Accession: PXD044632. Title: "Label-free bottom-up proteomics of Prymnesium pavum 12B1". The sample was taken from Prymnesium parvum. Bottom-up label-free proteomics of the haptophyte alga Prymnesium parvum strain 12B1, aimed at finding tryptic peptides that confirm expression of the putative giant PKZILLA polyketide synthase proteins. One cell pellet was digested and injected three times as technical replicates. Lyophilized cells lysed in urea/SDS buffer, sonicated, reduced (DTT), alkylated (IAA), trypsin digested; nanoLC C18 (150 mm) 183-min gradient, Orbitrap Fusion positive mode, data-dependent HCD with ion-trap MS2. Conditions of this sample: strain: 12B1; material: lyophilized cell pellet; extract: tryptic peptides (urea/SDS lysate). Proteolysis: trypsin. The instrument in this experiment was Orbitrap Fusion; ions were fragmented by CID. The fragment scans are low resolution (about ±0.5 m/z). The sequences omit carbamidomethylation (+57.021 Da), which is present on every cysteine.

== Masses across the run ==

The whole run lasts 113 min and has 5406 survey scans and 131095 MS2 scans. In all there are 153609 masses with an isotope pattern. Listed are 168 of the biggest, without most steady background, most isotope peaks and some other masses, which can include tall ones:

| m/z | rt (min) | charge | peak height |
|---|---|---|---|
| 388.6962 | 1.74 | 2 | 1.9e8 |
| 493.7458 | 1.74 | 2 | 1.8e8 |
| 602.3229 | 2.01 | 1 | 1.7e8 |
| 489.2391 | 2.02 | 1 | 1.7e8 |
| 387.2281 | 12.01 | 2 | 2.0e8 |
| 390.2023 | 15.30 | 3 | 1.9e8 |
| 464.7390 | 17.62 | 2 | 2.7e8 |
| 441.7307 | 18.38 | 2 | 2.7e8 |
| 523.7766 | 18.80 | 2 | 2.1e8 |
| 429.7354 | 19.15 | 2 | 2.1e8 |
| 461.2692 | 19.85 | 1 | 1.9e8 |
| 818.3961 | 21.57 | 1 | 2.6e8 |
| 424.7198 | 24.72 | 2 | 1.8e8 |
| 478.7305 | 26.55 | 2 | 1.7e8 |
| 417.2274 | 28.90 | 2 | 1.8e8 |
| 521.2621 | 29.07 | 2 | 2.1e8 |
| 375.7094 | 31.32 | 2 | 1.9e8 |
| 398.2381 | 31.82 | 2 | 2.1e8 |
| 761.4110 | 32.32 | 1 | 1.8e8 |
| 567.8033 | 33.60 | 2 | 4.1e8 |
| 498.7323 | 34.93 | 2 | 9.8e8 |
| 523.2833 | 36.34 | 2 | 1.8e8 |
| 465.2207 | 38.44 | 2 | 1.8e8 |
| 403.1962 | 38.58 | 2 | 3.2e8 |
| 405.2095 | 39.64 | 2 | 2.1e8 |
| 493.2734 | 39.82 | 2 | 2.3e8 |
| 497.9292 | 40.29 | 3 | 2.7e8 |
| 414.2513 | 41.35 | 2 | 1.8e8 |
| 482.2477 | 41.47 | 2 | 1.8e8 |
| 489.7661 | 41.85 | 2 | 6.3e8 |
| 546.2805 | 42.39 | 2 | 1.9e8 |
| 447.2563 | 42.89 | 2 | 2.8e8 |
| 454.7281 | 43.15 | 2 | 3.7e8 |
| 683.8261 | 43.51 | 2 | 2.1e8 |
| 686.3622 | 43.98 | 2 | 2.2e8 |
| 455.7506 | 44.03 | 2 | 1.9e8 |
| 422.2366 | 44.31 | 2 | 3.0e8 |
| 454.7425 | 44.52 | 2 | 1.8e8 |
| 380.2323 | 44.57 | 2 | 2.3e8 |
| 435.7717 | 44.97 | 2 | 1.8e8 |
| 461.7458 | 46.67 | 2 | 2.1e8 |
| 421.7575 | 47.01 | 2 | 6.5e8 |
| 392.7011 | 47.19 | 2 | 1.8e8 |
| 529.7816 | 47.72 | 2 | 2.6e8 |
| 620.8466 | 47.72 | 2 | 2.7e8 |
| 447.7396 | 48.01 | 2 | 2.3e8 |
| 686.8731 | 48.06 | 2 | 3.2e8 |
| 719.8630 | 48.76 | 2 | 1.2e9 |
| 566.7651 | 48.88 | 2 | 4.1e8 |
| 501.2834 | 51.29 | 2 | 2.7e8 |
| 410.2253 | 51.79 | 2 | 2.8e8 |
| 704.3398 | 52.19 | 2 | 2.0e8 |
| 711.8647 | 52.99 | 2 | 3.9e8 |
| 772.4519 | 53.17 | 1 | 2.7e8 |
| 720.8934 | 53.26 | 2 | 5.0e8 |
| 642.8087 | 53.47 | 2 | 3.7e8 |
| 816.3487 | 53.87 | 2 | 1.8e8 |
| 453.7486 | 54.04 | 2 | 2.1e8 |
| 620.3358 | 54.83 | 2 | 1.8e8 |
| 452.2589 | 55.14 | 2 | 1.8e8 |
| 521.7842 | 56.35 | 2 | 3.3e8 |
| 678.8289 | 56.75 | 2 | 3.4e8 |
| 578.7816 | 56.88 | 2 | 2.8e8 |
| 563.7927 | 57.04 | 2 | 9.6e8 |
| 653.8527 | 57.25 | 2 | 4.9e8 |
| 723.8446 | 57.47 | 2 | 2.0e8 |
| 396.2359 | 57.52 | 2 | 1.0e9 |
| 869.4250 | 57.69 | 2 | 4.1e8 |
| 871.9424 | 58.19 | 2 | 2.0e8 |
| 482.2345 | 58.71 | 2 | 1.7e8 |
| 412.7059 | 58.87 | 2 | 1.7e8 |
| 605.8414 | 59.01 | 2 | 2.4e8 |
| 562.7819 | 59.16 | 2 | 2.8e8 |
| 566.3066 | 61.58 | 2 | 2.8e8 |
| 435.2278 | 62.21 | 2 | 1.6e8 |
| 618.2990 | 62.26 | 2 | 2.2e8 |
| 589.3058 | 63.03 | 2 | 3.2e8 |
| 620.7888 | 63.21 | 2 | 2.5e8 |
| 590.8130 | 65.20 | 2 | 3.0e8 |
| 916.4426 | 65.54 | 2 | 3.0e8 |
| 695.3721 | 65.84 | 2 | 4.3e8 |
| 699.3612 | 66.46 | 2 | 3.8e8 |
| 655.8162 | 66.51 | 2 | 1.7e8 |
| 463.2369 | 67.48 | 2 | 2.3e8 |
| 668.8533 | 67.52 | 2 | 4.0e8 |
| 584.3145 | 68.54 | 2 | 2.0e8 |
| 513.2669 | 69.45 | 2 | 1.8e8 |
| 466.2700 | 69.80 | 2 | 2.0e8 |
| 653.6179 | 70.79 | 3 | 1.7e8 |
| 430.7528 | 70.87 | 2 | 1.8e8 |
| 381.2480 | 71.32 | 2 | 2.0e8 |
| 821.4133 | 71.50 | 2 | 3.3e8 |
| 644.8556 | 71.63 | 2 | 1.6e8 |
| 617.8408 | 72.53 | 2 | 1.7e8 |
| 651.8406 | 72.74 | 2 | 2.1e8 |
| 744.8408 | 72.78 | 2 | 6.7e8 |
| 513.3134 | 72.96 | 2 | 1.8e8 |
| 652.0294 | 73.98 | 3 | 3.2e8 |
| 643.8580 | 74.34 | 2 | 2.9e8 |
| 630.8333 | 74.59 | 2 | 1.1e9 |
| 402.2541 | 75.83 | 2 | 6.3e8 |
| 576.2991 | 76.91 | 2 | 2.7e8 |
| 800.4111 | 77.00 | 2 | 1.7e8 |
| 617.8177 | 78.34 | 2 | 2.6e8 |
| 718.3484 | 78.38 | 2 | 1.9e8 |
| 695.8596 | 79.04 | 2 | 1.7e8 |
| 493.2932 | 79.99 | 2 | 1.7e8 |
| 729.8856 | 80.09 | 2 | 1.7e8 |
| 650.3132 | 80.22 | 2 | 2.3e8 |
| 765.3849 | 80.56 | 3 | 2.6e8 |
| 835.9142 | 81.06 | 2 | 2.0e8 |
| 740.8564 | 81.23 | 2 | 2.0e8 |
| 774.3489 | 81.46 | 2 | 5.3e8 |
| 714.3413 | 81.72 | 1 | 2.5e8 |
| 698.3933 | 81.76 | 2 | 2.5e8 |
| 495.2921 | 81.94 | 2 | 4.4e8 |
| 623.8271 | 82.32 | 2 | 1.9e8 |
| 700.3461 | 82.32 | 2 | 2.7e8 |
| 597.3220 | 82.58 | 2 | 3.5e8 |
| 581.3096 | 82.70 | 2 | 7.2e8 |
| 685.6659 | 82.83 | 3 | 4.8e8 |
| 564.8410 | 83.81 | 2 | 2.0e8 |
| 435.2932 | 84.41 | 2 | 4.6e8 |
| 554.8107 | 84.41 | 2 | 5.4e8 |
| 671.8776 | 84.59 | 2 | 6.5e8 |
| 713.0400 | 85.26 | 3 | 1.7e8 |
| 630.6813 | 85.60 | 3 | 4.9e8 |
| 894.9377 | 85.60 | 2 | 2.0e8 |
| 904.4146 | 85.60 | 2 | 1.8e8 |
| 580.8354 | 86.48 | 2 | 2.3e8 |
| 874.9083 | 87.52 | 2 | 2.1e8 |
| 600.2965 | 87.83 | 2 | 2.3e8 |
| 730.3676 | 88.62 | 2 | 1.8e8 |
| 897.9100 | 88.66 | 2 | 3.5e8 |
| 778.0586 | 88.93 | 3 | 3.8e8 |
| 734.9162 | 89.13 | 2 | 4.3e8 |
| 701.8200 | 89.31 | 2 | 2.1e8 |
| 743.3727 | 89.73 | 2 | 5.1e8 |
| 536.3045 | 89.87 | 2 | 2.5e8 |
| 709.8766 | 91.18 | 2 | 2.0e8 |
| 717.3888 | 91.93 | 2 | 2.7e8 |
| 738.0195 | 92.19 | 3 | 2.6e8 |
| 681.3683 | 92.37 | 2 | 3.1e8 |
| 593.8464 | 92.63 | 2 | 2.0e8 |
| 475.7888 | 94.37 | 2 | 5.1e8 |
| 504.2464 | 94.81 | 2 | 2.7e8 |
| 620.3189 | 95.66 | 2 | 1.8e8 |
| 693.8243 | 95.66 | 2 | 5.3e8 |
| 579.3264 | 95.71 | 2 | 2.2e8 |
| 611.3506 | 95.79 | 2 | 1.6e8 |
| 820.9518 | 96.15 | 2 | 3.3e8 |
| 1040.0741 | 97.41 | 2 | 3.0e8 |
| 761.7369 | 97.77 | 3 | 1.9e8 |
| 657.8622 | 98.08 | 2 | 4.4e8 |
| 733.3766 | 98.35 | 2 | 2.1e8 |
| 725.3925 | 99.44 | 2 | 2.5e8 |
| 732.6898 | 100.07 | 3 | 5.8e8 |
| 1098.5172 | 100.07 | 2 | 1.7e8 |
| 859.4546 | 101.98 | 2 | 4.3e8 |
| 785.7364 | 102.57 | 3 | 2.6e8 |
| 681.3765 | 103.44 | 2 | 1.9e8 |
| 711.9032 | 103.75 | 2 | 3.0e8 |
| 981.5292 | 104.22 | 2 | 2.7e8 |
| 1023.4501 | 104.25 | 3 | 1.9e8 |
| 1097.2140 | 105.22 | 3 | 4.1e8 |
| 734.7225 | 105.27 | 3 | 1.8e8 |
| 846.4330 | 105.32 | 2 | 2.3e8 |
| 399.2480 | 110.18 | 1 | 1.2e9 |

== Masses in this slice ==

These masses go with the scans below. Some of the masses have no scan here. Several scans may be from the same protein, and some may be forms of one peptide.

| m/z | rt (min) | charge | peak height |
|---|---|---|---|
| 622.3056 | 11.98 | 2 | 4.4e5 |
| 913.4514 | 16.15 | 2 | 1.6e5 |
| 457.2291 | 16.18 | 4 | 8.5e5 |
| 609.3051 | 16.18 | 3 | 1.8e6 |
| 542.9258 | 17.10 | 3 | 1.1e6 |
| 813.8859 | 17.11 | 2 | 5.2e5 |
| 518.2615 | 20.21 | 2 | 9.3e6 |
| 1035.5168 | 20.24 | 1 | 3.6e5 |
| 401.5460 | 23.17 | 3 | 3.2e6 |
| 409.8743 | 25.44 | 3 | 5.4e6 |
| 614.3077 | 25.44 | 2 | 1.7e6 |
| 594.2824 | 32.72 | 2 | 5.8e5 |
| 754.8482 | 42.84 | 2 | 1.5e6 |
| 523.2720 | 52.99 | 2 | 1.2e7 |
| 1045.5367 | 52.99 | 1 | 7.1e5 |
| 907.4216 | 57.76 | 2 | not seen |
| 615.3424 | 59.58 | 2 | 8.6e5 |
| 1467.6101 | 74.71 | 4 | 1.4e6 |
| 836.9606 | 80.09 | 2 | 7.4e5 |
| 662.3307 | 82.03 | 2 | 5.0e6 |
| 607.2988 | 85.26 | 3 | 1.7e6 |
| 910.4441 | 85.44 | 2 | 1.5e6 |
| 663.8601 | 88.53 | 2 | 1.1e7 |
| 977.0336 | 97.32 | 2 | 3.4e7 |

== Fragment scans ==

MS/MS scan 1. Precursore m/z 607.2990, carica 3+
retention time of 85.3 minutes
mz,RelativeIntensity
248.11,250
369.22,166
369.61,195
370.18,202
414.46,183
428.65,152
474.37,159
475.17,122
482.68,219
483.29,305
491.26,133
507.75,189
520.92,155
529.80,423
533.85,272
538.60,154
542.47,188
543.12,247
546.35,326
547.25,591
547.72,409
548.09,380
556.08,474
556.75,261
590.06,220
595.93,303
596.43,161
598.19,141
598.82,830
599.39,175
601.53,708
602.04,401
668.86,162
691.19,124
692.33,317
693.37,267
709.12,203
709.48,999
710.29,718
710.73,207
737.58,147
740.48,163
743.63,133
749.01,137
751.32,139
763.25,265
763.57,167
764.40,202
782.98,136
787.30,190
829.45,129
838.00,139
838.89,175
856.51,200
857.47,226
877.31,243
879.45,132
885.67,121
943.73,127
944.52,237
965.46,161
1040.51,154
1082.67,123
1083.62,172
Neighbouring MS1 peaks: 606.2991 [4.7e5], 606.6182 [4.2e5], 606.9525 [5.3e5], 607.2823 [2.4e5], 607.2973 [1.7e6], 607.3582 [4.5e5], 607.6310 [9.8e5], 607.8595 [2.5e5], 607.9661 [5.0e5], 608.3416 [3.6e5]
Peaks accounted for:
248.11	y2
546.35	y5
709.48	y6
856.51	y7
692.33	b6
763.25	b7
877.31	b8
482.68	b9++
751.32	b13++
547.25	b10-H2O++
601.53	parent-H2O+++
Peptide matches:
- KYDADVANSFYNLATK	99%
Protein: Methyltransferase type 11 domain-containing protein (AB1Y20_001905, A0AB34J6E6)

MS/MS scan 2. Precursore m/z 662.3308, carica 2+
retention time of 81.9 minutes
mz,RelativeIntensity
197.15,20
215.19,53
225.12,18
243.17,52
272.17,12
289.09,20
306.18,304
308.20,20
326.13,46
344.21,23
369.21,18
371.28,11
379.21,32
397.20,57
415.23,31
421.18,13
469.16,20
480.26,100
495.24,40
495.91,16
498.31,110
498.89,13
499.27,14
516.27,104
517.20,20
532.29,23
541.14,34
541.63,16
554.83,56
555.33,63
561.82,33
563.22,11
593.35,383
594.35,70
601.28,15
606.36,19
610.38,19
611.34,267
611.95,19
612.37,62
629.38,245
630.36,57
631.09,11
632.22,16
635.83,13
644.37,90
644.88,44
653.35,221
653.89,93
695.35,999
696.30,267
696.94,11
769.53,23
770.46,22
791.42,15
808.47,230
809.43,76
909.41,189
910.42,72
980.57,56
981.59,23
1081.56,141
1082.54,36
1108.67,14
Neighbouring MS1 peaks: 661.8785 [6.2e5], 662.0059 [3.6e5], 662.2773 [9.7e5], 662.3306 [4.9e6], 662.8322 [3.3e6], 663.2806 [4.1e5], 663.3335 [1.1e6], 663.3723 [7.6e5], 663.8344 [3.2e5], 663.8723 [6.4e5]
Peaks accounted for:
306.18	y2
469.16	y3
695.35	y5
808.47	y6
909.41	y7
980.57	y8
1081.56	y9
243.17	b2
344.21	b3
415.23	b4
516.27	b5
629.38	b6
289.09	y2-NH3
532.29	y9-H2O++
326.13	b3-H2O
397.20	b4-H2O
498.31	b5-H2O
611.34	b6-H2O
215.19	a2
653.35	parent-H2O++
517.20	b5 isotope
630.36	b6 isotope
696.30	y5 isotope
809.43	y6 isotope
910.42	y7 isotope
981.59	y8 isotope
1082.54	y9 isotope
Peptide matches:
- EITATLPEYMR	99%
Protein: Methyltransferase type 11 domain-containing protein (AB1Y20_001905, A0AB34J6E6)

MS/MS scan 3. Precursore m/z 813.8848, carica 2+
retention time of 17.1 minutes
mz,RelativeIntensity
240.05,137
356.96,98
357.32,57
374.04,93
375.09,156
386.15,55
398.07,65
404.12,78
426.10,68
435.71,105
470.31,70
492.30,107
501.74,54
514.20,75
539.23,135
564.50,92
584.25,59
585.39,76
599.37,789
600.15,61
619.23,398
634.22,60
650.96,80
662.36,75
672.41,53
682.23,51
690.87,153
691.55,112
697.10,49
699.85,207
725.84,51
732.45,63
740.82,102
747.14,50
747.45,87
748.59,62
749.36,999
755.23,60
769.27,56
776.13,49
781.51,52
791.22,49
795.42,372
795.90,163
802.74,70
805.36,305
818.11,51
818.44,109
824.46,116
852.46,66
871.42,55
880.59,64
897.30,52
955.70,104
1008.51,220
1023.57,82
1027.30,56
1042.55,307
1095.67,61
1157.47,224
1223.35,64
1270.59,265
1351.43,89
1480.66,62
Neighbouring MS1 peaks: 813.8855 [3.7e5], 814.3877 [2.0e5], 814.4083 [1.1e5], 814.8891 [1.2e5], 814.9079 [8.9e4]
Peaks accounted for:
404.12	y3
619.23	y5
747.45	y6
818.44	y7
955.70	y8
1042.55	y9
1157.47	y10
1270.59	y11
699.85	y12++
356.96	b3
470.31	b4
585.39	b5
672.41	b6
880.59	b8
1008.51	b9
1095.67	b10
1351.43	b12
1480.66	b13
740.82	b13++
386.15	y3-H2O
514.20	y4-H2O
690.87	y12-H2O++
852.46	a8
805.36	parent-H2O++
Peptide matches:
- VEQLDSHAQSQQEK	99%
Protein: Uncharacterized protein (AB1Y20_022113, A0AB34JIE5)

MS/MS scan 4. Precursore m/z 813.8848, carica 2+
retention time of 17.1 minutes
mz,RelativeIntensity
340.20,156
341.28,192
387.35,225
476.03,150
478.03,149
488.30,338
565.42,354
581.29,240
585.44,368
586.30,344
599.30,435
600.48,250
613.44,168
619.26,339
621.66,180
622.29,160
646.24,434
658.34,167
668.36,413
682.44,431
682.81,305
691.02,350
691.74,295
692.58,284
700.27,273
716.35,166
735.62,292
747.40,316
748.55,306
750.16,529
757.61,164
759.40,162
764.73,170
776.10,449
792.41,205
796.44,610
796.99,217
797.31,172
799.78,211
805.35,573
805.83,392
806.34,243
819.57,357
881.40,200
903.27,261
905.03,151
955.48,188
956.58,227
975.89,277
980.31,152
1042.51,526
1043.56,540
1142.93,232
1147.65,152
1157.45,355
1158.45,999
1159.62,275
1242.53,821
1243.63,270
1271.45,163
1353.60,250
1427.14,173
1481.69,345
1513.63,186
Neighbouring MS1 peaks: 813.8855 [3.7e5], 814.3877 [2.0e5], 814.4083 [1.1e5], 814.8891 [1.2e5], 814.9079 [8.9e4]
Same precursor as scan 3 and at about the same time. The peaks in common include scan 3's b5, y5, y6, y8, y9 and y10.
Peaks accounted for:
619.26	y5
747.40	y6
955.48	y8
1042.51	y9
1157.45	y10
585.44	b5
340.20	b3-NH3
792.41	b7-NH3
Peptide matches:
- VEQLDSHAQSQQEK	99%
Protein: Uncharacterized protein (AB1Y20_022113, A0AB34JIE5)

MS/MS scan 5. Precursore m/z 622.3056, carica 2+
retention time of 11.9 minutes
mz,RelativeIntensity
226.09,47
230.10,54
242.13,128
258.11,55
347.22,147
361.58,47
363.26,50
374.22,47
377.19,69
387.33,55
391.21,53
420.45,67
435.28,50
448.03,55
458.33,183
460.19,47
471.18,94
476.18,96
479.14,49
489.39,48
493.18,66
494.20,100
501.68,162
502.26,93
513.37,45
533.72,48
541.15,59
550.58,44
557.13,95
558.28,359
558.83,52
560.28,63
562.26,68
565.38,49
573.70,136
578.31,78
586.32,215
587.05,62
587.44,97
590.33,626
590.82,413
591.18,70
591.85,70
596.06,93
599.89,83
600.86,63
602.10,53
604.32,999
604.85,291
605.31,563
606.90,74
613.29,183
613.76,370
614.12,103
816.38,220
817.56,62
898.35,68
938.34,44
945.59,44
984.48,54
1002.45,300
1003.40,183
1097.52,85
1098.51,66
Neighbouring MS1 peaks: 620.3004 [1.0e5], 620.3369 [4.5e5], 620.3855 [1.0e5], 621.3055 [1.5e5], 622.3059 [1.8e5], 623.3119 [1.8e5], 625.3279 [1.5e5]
Peaks accounted for:
347.22	y3
494.20	y4
816.38	y7
1002.45	y9
501.68	y9++
242.13	b2
1097.52	b10
476.18	y4-H2O
604.32	b6-H2O
613.76	parent-H2O++
817.56	y7 isotope
1003.40	y9 isotope
1098.51	b10 isotope
Peptide matches:
- LQGEGHQM(+15.99)SIK	99%
Protein: Methyltransferase type 11 domain-containing protein (AB1Y20_001905, A0AB34J6E6)

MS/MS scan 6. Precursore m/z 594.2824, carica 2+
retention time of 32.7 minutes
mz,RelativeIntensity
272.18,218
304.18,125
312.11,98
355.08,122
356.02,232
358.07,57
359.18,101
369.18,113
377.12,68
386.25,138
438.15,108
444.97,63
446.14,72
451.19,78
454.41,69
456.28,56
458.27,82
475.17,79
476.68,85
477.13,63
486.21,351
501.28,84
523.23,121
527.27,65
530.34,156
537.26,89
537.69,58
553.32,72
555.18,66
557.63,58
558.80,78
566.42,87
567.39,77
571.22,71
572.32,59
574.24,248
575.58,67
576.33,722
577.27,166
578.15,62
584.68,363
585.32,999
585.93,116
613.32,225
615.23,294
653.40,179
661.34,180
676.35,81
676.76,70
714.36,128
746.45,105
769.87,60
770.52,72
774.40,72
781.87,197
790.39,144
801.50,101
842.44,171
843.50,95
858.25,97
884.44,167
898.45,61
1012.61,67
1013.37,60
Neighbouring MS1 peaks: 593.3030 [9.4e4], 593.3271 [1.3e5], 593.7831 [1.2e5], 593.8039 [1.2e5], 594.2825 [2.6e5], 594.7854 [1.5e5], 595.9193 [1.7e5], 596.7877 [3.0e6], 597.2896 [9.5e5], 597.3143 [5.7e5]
Peaks accounted for:
272.18	y2
386.25	y3
501.28	y4
615.23	y5
714.36	y6
801.50	y7
858.25	y8
486.21	y9++
312.11	b3-H2O
456.28	b5-H2O
555.18	b6-H2O
898.45	b9-H2O
359.18	a4
774.40	a8
369.18	b4-H2O or y3-NH3
585.32	parent-H2O++
Peptide matches:
- ESLGSVNDNPR	99%
Protein: Galactose-1-phosphate uridyl transferase N-terminal domain-containing protein (AB1Y20_000416, A0AB34K4U2)

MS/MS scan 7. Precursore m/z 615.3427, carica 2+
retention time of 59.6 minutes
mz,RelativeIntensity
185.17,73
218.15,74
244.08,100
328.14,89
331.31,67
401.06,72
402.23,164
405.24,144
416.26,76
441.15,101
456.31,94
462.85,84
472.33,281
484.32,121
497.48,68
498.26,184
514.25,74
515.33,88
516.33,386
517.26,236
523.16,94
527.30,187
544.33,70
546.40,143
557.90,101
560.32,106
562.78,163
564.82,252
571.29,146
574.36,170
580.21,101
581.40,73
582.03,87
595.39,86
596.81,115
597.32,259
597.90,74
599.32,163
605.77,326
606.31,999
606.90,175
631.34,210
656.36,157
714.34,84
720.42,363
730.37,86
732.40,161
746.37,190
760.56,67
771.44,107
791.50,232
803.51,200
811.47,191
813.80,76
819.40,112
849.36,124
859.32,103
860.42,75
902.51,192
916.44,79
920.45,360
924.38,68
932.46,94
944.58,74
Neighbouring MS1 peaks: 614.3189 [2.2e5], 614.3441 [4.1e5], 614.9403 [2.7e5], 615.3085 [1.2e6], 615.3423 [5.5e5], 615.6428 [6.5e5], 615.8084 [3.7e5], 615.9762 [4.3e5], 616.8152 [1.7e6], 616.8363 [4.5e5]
Peaks accounted for:
416.26	y3
517.26	y4
574.36	y5
631.34	y6
732.40	y7
803.51	y8
402.23	y8++
932.46	y9
185.17	b2
498.26	b5
599.32	b6
656.36	b7
714.34	y7-H2O
514.25	y10-H2O++
924.38	b10-H2O
606.31	parent-H2O++
Peptide matches:
- ALLEATGGTQLR	99%
Protein: Uncharacterized protein (AB1Y20_003529, A0AB34J6X7)

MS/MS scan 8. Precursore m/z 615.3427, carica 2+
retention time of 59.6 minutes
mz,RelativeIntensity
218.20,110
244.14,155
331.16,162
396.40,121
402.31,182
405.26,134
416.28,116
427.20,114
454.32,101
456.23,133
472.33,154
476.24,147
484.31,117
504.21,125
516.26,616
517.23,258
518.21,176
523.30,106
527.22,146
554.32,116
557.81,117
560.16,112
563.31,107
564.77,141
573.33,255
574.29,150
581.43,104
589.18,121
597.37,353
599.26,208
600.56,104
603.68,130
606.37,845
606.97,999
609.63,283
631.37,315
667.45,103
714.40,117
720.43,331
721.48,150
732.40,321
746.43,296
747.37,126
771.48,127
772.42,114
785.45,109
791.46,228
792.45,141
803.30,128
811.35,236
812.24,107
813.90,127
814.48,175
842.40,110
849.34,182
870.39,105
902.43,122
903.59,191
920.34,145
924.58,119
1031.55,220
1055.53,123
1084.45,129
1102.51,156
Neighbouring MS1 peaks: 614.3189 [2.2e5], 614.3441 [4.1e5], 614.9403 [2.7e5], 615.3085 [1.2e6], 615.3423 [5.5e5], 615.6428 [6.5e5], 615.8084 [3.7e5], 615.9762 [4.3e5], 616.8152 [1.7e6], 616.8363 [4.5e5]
The same precursor as scan 7 and at about the same time. The peaks in common include scan 7's b6, y3, y5, y6, y7, y8 and y8++.
Peaks accounted for:
416.28	y3
574.29	y5
631.37	y6
732.40	y7
803.30	y8
402.31	y8++
523.30	y10++
427.20	b4
599.26	b6
814.48	b9
1055.53	b11
714.40	y7-H2O
785.45	y8-H2O
606.37	parent-H2O++
Peptide matches:
- ALLEATGGTQLR	99%
Protein: Uncharacterized protein (AB1Y20_003529, A0AB34J6X7)

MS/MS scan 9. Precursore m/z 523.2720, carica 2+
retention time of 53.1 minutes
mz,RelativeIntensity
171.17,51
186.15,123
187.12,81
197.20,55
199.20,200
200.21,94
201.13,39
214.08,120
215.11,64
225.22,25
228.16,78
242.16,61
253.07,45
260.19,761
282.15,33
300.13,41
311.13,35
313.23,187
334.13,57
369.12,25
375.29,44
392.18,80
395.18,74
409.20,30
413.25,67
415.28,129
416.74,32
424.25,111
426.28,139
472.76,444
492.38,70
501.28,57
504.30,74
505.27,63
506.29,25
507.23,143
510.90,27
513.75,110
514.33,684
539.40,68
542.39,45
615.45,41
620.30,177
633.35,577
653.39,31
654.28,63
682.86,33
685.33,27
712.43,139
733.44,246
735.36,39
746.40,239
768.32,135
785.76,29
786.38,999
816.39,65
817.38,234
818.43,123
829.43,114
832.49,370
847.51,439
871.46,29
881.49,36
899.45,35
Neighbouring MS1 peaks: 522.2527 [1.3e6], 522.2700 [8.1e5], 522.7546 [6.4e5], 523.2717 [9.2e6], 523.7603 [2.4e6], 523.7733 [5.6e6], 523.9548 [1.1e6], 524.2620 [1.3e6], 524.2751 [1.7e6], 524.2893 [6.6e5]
Peaks accounted for:
260.19	y2
375.29	y3
504.30	y4
633.35	y5
746.40	y6
847.51	y7
424.25	y7++
472.76	y8++
199.20	b2
300.13	b3
413.25	b4
542.39	b5
786.38	b7
899.45	b8
242.16	y2-H2O
829.43	y7-H2O
415.28	y7-H2O++
282.15	b3-H2O
395.18	b4-H2O
653.39	b6-H2O
768.32	b7-H2O
881.49	b8-H2O
171.17	a2
871.46	a8
514.33	parent-H2O++
Peptide matches:
- TPTIEEDLK	99%
Protein: Methyltransferase type 11 domain-containing protein (AB1Y20_001905, A0AB34J6E6)

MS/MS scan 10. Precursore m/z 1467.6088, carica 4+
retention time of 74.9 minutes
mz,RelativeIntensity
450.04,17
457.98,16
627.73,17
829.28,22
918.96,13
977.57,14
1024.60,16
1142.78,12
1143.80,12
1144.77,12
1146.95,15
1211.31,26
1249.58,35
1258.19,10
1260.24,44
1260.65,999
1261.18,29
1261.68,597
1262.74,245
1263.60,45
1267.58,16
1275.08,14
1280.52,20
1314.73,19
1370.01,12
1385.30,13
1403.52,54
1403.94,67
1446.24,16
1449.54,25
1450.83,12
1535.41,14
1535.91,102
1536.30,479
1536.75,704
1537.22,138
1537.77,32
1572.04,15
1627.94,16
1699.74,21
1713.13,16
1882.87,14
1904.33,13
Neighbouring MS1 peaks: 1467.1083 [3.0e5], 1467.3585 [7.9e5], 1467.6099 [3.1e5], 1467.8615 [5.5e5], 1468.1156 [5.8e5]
Peaks accounted for: none
Peptide matches: unknown

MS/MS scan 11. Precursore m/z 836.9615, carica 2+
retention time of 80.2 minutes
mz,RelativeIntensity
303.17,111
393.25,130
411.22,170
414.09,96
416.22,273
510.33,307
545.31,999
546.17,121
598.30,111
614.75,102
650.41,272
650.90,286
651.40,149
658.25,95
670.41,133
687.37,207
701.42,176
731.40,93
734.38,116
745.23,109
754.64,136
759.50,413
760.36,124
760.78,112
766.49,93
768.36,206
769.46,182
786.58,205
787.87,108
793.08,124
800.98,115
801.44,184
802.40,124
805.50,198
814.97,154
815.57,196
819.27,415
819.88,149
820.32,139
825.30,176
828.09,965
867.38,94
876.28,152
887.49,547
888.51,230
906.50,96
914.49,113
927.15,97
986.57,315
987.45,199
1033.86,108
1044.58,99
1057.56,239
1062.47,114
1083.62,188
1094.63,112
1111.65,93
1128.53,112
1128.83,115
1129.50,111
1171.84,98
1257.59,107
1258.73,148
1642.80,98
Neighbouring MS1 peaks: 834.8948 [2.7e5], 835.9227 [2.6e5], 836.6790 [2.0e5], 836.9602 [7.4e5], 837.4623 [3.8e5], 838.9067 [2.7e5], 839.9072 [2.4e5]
Peaks accounted for:
303.17	y2
416.22	y3
545.31	y4
658.25	y5
759.50	y6
887.49	y7
986.57	y8
1057.56	y9
1258.73	y11
687.37	b7
786.58	b8
914.49	b9
1128.53	b11
1257.59	b12
598.30	b6-H2O
670.41	b7-NH3
768.36	b8-H2O
1111.65	b11-NH3
828.09	parent-H2O++
546.17	y4 isotope
760.36	y6 isotope
888.51	y7 isotope
987.45	y8 isotope
Peptide matches:
- VLTTSNAVQTIELQR	99%
Protein: Transcription elongation factor SPT5 (AB1Y20_018101, A0AB34JMG0)

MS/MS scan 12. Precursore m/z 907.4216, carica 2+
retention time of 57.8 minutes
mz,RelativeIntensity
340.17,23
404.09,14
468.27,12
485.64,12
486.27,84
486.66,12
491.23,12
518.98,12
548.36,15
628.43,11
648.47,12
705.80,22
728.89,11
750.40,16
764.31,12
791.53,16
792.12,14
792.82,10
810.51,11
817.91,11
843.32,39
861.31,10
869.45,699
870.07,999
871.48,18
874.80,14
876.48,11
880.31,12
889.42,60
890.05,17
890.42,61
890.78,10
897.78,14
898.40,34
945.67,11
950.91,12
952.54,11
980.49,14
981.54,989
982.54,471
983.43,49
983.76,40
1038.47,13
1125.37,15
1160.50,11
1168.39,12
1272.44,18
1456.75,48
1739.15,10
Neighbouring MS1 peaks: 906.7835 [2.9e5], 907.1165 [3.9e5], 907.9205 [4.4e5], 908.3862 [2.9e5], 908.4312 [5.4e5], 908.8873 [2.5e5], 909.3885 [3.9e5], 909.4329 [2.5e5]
Peaks accounted for:
981.54	y10
1456.75	y15
843.32	y18++
890.42	b10
340.17	b4-H2O
898.40	parent-H2O++
982.54	y10 isotope
Peptide matches:
- QSAAPSFSGGGGYVSQSAR	99%
Protein: Transcription elongation factor SPT5 (AB1Y20_018101, A0AB34JMG0)

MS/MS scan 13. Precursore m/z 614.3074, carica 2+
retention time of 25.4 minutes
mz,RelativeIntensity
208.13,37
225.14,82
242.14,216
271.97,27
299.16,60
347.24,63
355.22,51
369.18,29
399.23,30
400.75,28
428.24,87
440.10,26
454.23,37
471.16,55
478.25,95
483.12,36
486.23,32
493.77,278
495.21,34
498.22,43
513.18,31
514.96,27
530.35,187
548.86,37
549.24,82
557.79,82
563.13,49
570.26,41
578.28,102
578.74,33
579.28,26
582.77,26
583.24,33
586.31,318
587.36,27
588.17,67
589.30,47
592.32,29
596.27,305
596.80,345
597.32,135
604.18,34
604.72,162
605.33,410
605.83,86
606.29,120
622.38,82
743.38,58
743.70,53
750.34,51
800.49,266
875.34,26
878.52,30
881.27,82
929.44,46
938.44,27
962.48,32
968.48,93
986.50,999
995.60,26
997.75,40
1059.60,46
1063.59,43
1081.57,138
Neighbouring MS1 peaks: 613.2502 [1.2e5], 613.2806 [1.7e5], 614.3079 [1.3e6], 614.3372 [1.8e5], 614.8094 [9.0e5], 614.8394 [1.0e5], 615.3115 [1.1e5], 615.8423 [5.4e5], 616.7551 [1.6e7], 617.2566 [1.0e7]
Relative to scan 5, this peptide measures about 16.00 Da lighter. Recurring here: scan 5's b2 and y3. Shifted by that mass, divided by the ion's charge: that scan's b10 to 1081.57, y4 to 478.25, y7 to 800.49, y9 to 986.50, y9++ to 493.77.
Peaks accounted for:
347.24	y3
478.25	y4
606.29	y5
743.38	y6
800.49	y7
400.75	y7++
929.44	y8
986.50	y9
493.77	y9++
557.79	y10++
242.14	b2
299.16	b3
428.24	b4
622.38	b6
750.34	b7
881.27	b8
968.48	b9
1081.57	b10
225.14	b2-NH3
1063.59	b10-H2O
605.33	parent-H2O++
Peptide matches:
- LQGEGHQMSIK	99%
Protein: Methyltransferase type 11 domain-containing protein (AB1Y20_001905, A0AB34J6E6)

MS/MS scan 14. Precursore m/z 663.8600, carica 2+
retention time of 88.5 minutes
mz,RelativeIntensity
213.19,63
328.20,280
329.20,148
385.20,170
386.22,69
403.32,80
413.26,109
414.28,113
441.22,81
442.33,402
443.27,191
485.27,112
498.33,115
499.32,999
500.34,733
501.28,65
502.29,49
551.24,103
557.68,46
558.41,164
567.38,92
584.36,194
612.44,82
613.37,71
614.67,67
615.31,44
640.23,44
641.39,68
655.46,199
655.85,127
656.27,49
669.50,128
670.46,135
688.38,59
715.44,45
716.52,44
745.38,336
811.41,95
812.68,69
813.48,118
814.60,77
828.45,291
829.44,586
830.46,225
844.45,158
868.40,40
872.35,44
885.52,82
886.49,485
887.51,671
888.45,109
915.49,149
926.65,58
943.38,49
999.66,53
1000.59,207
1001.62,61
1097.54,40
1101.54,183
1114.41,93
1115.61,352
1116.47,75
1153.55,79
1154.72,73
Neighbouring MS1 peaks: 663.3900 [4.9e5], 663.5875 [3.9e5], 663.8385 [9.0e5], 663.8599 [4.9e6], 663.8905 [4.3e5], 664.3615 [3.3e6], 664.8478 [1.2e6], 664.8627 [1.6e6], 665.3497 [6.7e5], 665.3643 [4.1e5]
Peaks accounted for:
385.20	y3
442.33	y4
499.32	y5
612.44	y6
669.50	y7
829.44	y8
886.49	y9
999.66	y10
213.19	b2
328.20	b3
441.22	b4
498.33	b5
715.44	b7
828.45	b8
885.52	b9
1097.54	y11-NH3
413.26	a4
811.41	y8-H2O or b8-NH3
830.46	y8 isotope
Peptide matches:
- VLDLGCGIGGPLR	99%
Protein: Methyltransferase type 11 domain-containing protein (AB1Y20_001905, A0AB34J6E6)

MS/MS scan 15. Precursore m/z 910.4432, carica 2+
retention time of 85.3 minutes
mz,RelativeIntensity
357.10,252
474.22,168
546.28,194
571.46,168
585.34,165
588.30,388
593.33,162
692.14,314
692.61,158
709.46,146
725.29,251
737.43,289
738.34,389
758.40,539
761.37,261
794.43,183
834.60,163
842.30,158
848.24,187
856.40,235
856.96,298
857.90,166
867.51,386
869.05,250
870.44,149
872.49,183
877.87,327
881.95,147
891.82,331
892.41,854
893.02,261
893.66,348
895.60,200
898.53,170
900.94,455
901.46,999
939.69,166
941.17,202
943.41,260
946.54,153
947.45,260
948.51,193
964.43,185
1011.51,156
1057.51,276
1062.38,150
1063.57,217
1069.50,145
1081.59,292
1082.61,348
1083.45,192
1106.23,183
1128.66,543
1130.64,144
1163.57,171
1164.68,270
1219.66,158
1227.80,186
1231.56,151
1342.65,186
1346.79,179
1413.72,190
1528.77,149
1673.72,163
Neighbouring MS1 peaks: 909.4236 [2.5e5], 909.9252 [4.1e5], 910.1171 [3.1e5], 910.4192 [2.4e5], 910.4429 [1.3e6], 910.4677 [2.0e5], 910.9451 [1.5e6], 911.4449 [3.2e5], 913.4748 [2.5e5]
Same neutral mass as scan 1, at another charge and at about the same time. Recurring here: that scan's b6, y5, y6 and y7.
Peaks accounted for:
546.28	y5
709.46	y6
856.40	y7
943.41	y8
1057.51	y9
1128.66	y10
1227.80	y11
1342.65	y12
1413.72	y13
1528.77	y14
593.33	b5
692.14	b6
964.43	b9
1673.72	b15
946.54	b9-H2O
947.45	b9-NH3
901.46	parent-H2O++
948.51	b9-NH3 isotope
Peptide matches:
- KYDADVANSFYNLATK	99%
Protein: Methyltransferase type 11 domain-containing protein (AB1Y20_001905, A0AB34J6E6)

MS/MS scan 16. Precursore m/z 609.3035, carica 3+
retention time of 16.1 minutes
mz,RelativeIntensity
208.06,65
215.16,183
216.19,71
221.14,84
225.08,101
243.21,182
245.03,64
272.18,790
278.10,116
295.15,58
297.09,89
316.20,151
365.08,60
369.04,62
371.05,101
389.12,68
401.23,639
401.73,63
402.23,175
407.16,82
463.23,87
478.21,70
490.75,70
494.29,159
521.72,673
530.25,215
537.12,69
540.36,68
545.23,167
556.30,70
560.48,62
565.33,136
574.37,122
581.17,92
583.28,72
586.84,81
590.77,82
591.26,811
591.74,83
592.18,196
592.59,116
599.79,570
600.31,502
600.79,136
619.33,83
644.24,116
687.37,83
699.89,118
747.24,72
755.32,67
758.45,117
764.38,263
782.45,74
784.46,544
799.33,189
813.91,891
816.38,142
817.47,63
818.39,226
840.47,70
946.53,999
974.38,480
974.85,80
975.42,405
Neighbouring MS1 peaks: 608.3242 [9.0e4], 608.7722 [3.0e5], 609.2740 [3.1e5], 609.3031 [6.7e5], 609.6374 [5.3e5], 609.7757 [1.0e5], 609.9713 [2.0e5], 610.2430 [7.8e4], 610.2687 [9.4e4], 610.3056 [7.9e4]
Relative to scan 3, the neutral mass is about 199.13 Da heavier. Shared peaks include scan 3's y5, y6, y7 and y12++. Shifted by that mass, divided by the ion's charge: scan 3's b3 to 556.30 (b5 here), b5 to 784.46 (b7 here), b13++ to 840.47 (b15++ here).
Peaks accounted for:
619.33	y5
747.24	y6
818.39	y7
478.21	y8++
521.72	y9++
699.89	y12++
764.38	y13++
813.91	y14++
556.30	b5
784.46	b7
540.36	b10++
840.47	b15++
755.32	y13-H2O++
Peptide matches:
- AKVEQLDSHAQSQQEK	99%
Protein: Uncharacterized protein (AB1Y20_022113, A0AB34JIE5)

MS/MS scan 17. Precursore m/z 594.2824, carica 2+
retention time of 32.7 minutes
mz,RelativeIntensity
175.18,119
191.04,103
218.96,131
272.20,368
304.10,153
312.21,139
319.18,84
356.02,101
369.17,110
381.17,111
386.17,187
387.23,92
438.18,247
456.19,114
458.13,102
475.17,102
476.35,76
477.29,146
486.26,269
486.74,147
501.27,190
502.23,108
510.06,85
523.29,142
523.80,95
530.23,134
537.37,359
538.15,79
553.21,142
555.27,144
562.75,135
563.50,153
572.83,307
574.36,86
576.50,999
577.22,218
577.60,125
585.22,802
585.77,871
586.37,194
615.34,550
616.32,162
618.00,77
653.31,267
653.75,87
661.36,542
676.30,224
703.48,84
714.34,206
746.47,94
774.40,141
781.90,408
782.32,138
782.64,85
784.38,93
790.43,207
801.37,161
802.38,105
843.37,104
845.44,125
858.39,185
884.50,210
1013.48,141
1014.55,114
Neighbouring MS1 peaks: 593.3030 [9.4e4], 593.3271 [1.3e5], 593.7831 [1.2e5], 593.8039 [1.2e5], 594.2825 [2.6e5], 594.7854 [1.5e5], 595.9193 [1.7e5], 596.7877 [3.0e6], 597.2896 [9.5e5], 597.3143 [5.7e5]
Same precursor as scan 6 and at about the same time. Recurring here: scan 6's y2, y3, y4, y5, y6, y7, y8 and y9++.
Peaks accounted for:
175.18	y1
272.20	y2
386.17	y3
501.27	y4
615.34	y5
714.34	y6
801.37	y7
858.39	y8
486.26	y9++
1013.48	b10
312.21	b3-H2O
456.19	b5-H2O
555.27	b6-H2O
774.40	a8
369.17	b4-H2O or y3-NH3
784.38	b8-H2O or y7-NH3
585.22	parent-H2O++
616.32	y5 isotope
1014.55	b10 isotope
Peptide matches:
- ESLGSVNDNPR	99%
Protein: Galactose-1-phosphate uridyl transferase N-terminal domain-containing protein (AB1Y20_000416, A0AB34K4U2)

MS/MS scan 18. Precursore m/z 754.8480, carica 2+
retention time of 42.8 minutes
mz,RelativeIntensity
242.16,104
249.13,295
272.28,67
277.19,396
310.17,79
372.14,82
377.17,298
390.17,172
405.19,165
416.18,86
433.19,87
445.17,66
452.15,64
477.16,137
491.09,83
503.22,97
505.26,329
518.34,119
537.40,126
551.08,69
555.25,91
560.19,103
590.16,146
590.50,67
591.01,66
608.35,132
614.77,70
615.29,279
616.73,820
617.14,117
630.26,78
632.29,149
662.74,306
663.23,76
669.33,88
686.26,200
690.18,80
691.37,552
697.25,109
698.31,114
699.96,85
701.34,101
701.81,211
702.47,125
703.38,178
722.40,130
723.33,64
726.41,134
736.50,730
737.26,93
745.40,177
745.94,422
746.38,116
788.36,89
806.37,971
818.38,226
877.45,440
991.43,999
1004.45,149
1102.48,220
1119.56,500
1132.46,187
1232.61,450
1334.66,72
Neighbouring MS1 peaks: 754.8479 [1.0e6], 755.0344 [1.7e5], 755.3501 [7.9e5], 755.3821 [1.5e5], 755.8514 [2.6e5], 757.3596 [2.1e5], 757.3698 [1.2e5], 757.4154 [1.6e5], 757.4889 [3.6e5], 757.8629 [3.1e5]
Peaks accounted for:
377.17	y3
505.26	y4
691.37	y6
806.37	y7
877.45	y8
991.43	y9
1119.56	y10
560.19	y10++
1232.61	y11
616.73	y11++
698.31	y12++
277.19	b2
390.17	b3
518.34	b4
632.29	b5
703.38	b6
818.38	b7
1004.45	b9
1132.46	b10
1334.66	b12
272.28	y2-H2O
788.36	y7-H2O
1102.48	y10-NH3
615.29	b5-NH3
249.13	a2
745.94	parent-H2O++
Peptide matches:
- IYLQNADGEQSDR	99%
Protein: Transcription elongation factor SPT5 (AB1Y20_018101, A0AB34JMG0)

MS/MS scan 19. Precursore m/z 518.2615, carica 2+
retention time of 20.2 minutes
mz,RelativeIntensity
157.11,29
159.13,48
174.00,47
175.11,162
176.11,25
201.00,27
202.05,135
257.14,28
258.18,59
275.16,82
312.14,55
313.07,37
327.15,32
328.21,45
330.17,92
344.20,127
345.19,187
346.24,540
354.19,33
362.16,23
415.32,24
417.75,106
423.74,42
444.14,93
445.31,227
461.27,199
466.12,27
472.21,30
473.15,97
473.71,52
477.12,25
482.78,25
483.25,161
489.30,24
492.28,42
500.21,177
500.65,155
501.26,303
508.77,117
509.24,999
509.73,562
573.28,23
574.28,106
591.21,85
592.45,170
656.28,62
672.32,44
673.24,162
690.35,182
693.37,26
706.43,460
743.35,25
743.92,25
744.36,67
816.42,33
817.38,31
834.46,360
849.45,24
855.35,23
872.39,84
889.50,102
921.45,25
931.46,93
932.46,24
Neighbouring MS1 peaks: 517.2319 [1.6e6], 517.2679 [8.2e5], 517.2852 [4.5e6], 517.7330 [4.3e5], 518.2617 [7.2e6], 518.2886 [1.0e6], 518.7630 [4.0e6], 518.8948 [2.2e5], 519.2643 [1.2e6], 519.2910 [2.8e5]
Peaks accounted for:
275.16	y2
346.24	y3
445.31	y4
592.45	y5
706.43	y6
834.46	y7
417.75	y7++
921.45	y8
461.27	y8++
202.05	b2
330.17	b3
444.14	b4
591.21	b5
690.35	b6
889.50	b8
257.14	y2-H2O
258.18	y2-NH3
328.21	y3-H2O
816.42	y7-H2O
312.14	b3-H2O
573.28	b5-H2O
574.28	b5-NH3
672.32	b6-H2O
673.24	b6-NH3
743.35	b7-H2O
744.36	b7-NH3
872.39	b8-NH3
509.24	parent-H2O++
Peptide matches:
- NSQNFVAQK	99%
Protein: Methyltransferase type 11 domain-containing protein (AB1Y20_001905, A0AB34J6E6)

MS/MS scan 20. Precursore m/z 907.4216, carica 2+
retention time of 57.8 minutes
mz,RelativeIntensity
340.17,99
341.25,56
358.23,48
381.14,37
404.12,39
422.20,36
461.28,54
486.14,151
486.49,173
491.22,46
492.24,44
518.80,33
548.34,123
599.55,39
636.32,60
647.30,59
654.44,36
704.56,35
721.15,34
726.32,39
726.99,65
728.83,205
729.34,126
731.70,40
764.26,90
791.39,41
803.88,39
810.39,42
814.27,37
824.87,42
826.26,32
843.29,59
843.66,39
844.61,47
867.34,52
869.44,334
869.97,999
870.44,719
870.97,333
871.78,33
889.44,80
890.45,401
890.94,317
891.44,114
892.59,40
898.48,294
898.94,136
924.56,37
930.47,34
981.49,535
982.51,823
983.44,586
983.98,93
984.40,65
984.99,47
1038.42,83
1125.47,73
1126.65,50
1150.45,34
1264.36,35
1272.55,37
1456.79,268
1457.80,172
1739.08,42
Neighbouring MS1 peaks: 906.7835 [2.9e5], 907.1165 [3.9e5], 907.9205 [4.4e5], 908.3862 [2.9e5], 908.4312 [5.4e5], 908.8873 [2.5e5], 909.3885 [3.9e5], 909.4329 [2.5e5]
Same precursor as scan 12 and at about the same time. Shared peaks include that scan's b10, y10, y15 and y18++.
Peaks accounted for:
461.28	y4
548.34	y5
647.30	y6
810.39	y7
867.34	y8
924.56	y9
981.49	y10
491.22	y10++
1038.42	y11
1125.47	y12
1272.55	y13
1456.79	y15
728.83	y15++
764.26	y16++
843.66	y18++
358.23	b4
890.45	b10
340.17	b4-H2O
930.47	b11-NH3
1150.45	b13-NH3
898.48	parent-H2O++
1126.65	y12 isotope
1457.80	y15 isotope
Peptide matches:
- QSAAPSFSGGGGYVSQSAR	99%
Protein: Transcription elongation factor SPT5 (AB1Y20_018101, A0AB34JMG0)

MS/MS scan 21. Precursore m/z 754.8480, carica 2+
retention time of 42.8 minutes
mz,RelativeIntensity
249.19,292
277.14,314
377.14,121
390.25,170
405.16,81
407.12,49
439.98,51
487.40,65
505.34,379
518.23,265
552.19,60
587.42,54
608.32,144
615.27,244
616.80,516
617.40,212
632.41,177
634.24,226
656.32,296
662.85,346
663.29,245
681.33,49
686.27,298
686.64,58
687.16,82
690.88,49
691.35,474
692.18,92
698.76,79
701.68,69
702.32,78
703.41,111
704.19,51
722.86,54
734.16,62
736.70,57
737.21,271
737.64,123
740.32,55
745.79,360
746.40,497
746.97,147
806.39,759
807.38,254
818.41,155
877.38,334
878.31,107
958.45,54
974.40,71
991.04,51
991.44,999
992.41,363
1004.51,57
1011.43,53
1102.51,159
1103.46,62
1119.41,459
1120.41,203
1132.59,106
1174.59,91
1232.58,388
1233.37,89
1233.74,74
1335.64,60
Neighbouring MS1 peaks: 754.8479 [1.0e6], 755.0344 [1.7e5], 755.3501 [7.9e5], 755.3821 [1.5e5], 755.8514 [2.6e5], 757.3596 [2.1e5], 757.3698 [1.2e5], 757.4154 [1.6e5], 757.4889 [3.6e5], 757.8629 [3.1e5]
Same precursor as scan 18 and at about the same time. Recurring here: that scan's y4, y6, y7, y8, y9, y10, y11 and y11++.
Peaks accounted for:
377.14	y3
505.34	y4
634.24	y5
691.35	y6
806.39	y7
877.38	y8
991.44	y9
1119.41	y10
1232.58	y11
616.80	y11++
277.14	b2
390.25	b3
518.23	b4
632.41	b5
703.41	b6
818.41	b7
1004.51	b9
1132.59	b10
974.40	y9-NH3
1102.51	y10-NH3
615.27	b5-NH3
249.19	a2
745.79	parent-H2O++
692.18	y6 isotope
807.38	y7 isotope
878.31	y8 isotope
992.41	y9 isotope
1103.46	y10-NH3 isotope
1120.41	y10 isotope
Peptide matches:
- IYLQNADGEQSDR	99%
Protein: Transcription elongation factor SPT5 (AB1Y20_018101, A0AB34JMG0)

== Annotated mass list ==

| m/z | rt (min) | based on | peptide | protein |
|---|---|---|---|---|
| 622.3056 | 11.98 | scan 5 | LQGEGHQM(+15.99)SIK | Methyltransferase type 11 domain-containing protein (A0AB34J6E6) |
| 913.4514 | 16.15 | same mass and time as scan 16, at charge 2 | AKVEQLDSHAQSQQEK | Uncharacterized protein (A0AB34JIE5) |
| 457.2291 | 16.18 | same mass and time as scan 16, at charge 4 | AKVEQLDSHAQSQQEK | Uncharacterized protein (A0AB34JIE5) |
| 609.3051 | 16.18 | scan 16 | AKVEQLDSHAQSQQEK | Uncharacterized protein (A0AB34JIE5) |
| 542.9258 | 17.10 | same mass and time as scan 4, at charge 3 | VEQLDSHAQSQQEK | Uncharacterized protein (A0AB34JIE5) |
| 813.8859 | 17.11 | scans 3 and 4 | VEQLDSHAQSQQEK | Uncharacterized protein (A0AB34JIE5) |
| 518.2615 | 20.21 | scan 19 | NSQNFVAQK | Methyltransferase type 11 domain-containing protein (A0AB34J6E6) |
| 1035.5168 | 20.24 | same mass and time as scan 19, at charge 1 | NSQNFVAQK | Methyltransferase type 11 domain-containing protein (A0AB34J6E6) |
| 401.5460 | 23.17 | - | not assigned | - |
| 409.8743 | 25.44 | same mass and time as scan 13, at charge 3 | LQGEGHQMSIK | Methyltransferase type 11 domain-containing protein (A0AB34J6E6) |
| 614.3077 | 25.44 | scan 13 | LQGEGHQMSIK | Methyltransferase type 11 domain-containing protein (A0AB34J6E6) |
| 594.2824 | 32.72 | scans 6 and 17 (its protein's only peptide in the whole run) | ESLGSVNDNPR | Galactose-1-phosphate uridyl transferase N-terminal domain-containing protein (A0AB34K4U2) (rests on one peptide) |
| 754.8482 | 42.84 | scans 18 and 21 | IYLQNADGEQSDR | Transcription elongation factor SPT5 (A0AB34JMG0) |
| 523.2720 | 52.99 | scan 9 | TPTIEEDLK | Methyltransferase type 11 domain-containing protein (A0AB34J6E6) |
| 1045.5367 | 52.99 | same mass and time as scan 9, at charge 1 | TPTIEEDLK | Methyltransferase type 11 domain-containing protein (A0AB34J6E6) |
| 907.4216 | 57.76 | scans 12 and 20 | QSAAPSFSGGGGYVSQSAR | Transcription elongation factor SPT5 (A0AB34JMG0) |
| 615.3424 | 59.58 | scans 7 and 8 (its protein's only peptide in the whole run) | ALLEATGGTQLR | Uncharacterized protein (A0AB34J6X7) (rests on one peptide) |
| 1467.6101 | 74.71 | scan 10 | not assigned | - |
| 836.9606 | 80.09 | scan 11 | VLTTSNAVQTIELQR | Transcription elongation factor SPT5 (A0AB34JMG0) |
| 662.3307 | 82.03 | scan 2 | EITATLPEYMR | Methyltransferase type 11 domain-containing protein (A0AB34J6E6) |
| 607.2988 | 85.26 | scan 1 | KYDADVANSFYNLATK | Methyltransferase type 11 domain-containing protein (A0AB34J6E6) |
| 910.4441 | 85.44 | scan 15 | KYDADVANSFYNLATK | Methyltransferase type 11 domain-containing protein (A0AB34J6E6) |
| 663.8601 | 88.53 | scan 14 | VLDLGCGIGGPLR | Methyltransferase type 11 domain-containing protein (A0AB34J6E6) |
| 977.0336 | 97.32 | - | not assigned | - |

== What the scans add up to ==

- Scans 1, 2, 5, 9, 13, 14, 15 and 19: 6 peptides of Methyltransferase type 11 domain-containing protein (AB1Y20_001905, A0AB34J6E6). These scans cover residues 239-254, 270-289, 298-310, 335-345 and 432-440 of its 551 residues.
- Scans 3, 4 and 16: 2 peptides of Uncharacterized protein (AB1Y20_022113, A0AB34JIE5). These scans cover residues 347-362 of its 372 residues.
- Scans 11, 12, 18, 20 and 21: 3 peptides of Transcription elongation factor SPT5 (AB1Y20_018101, A0AB34JMG0). These scans cover residues 339-351, 604-618 and 821-839 of its 1159 residues.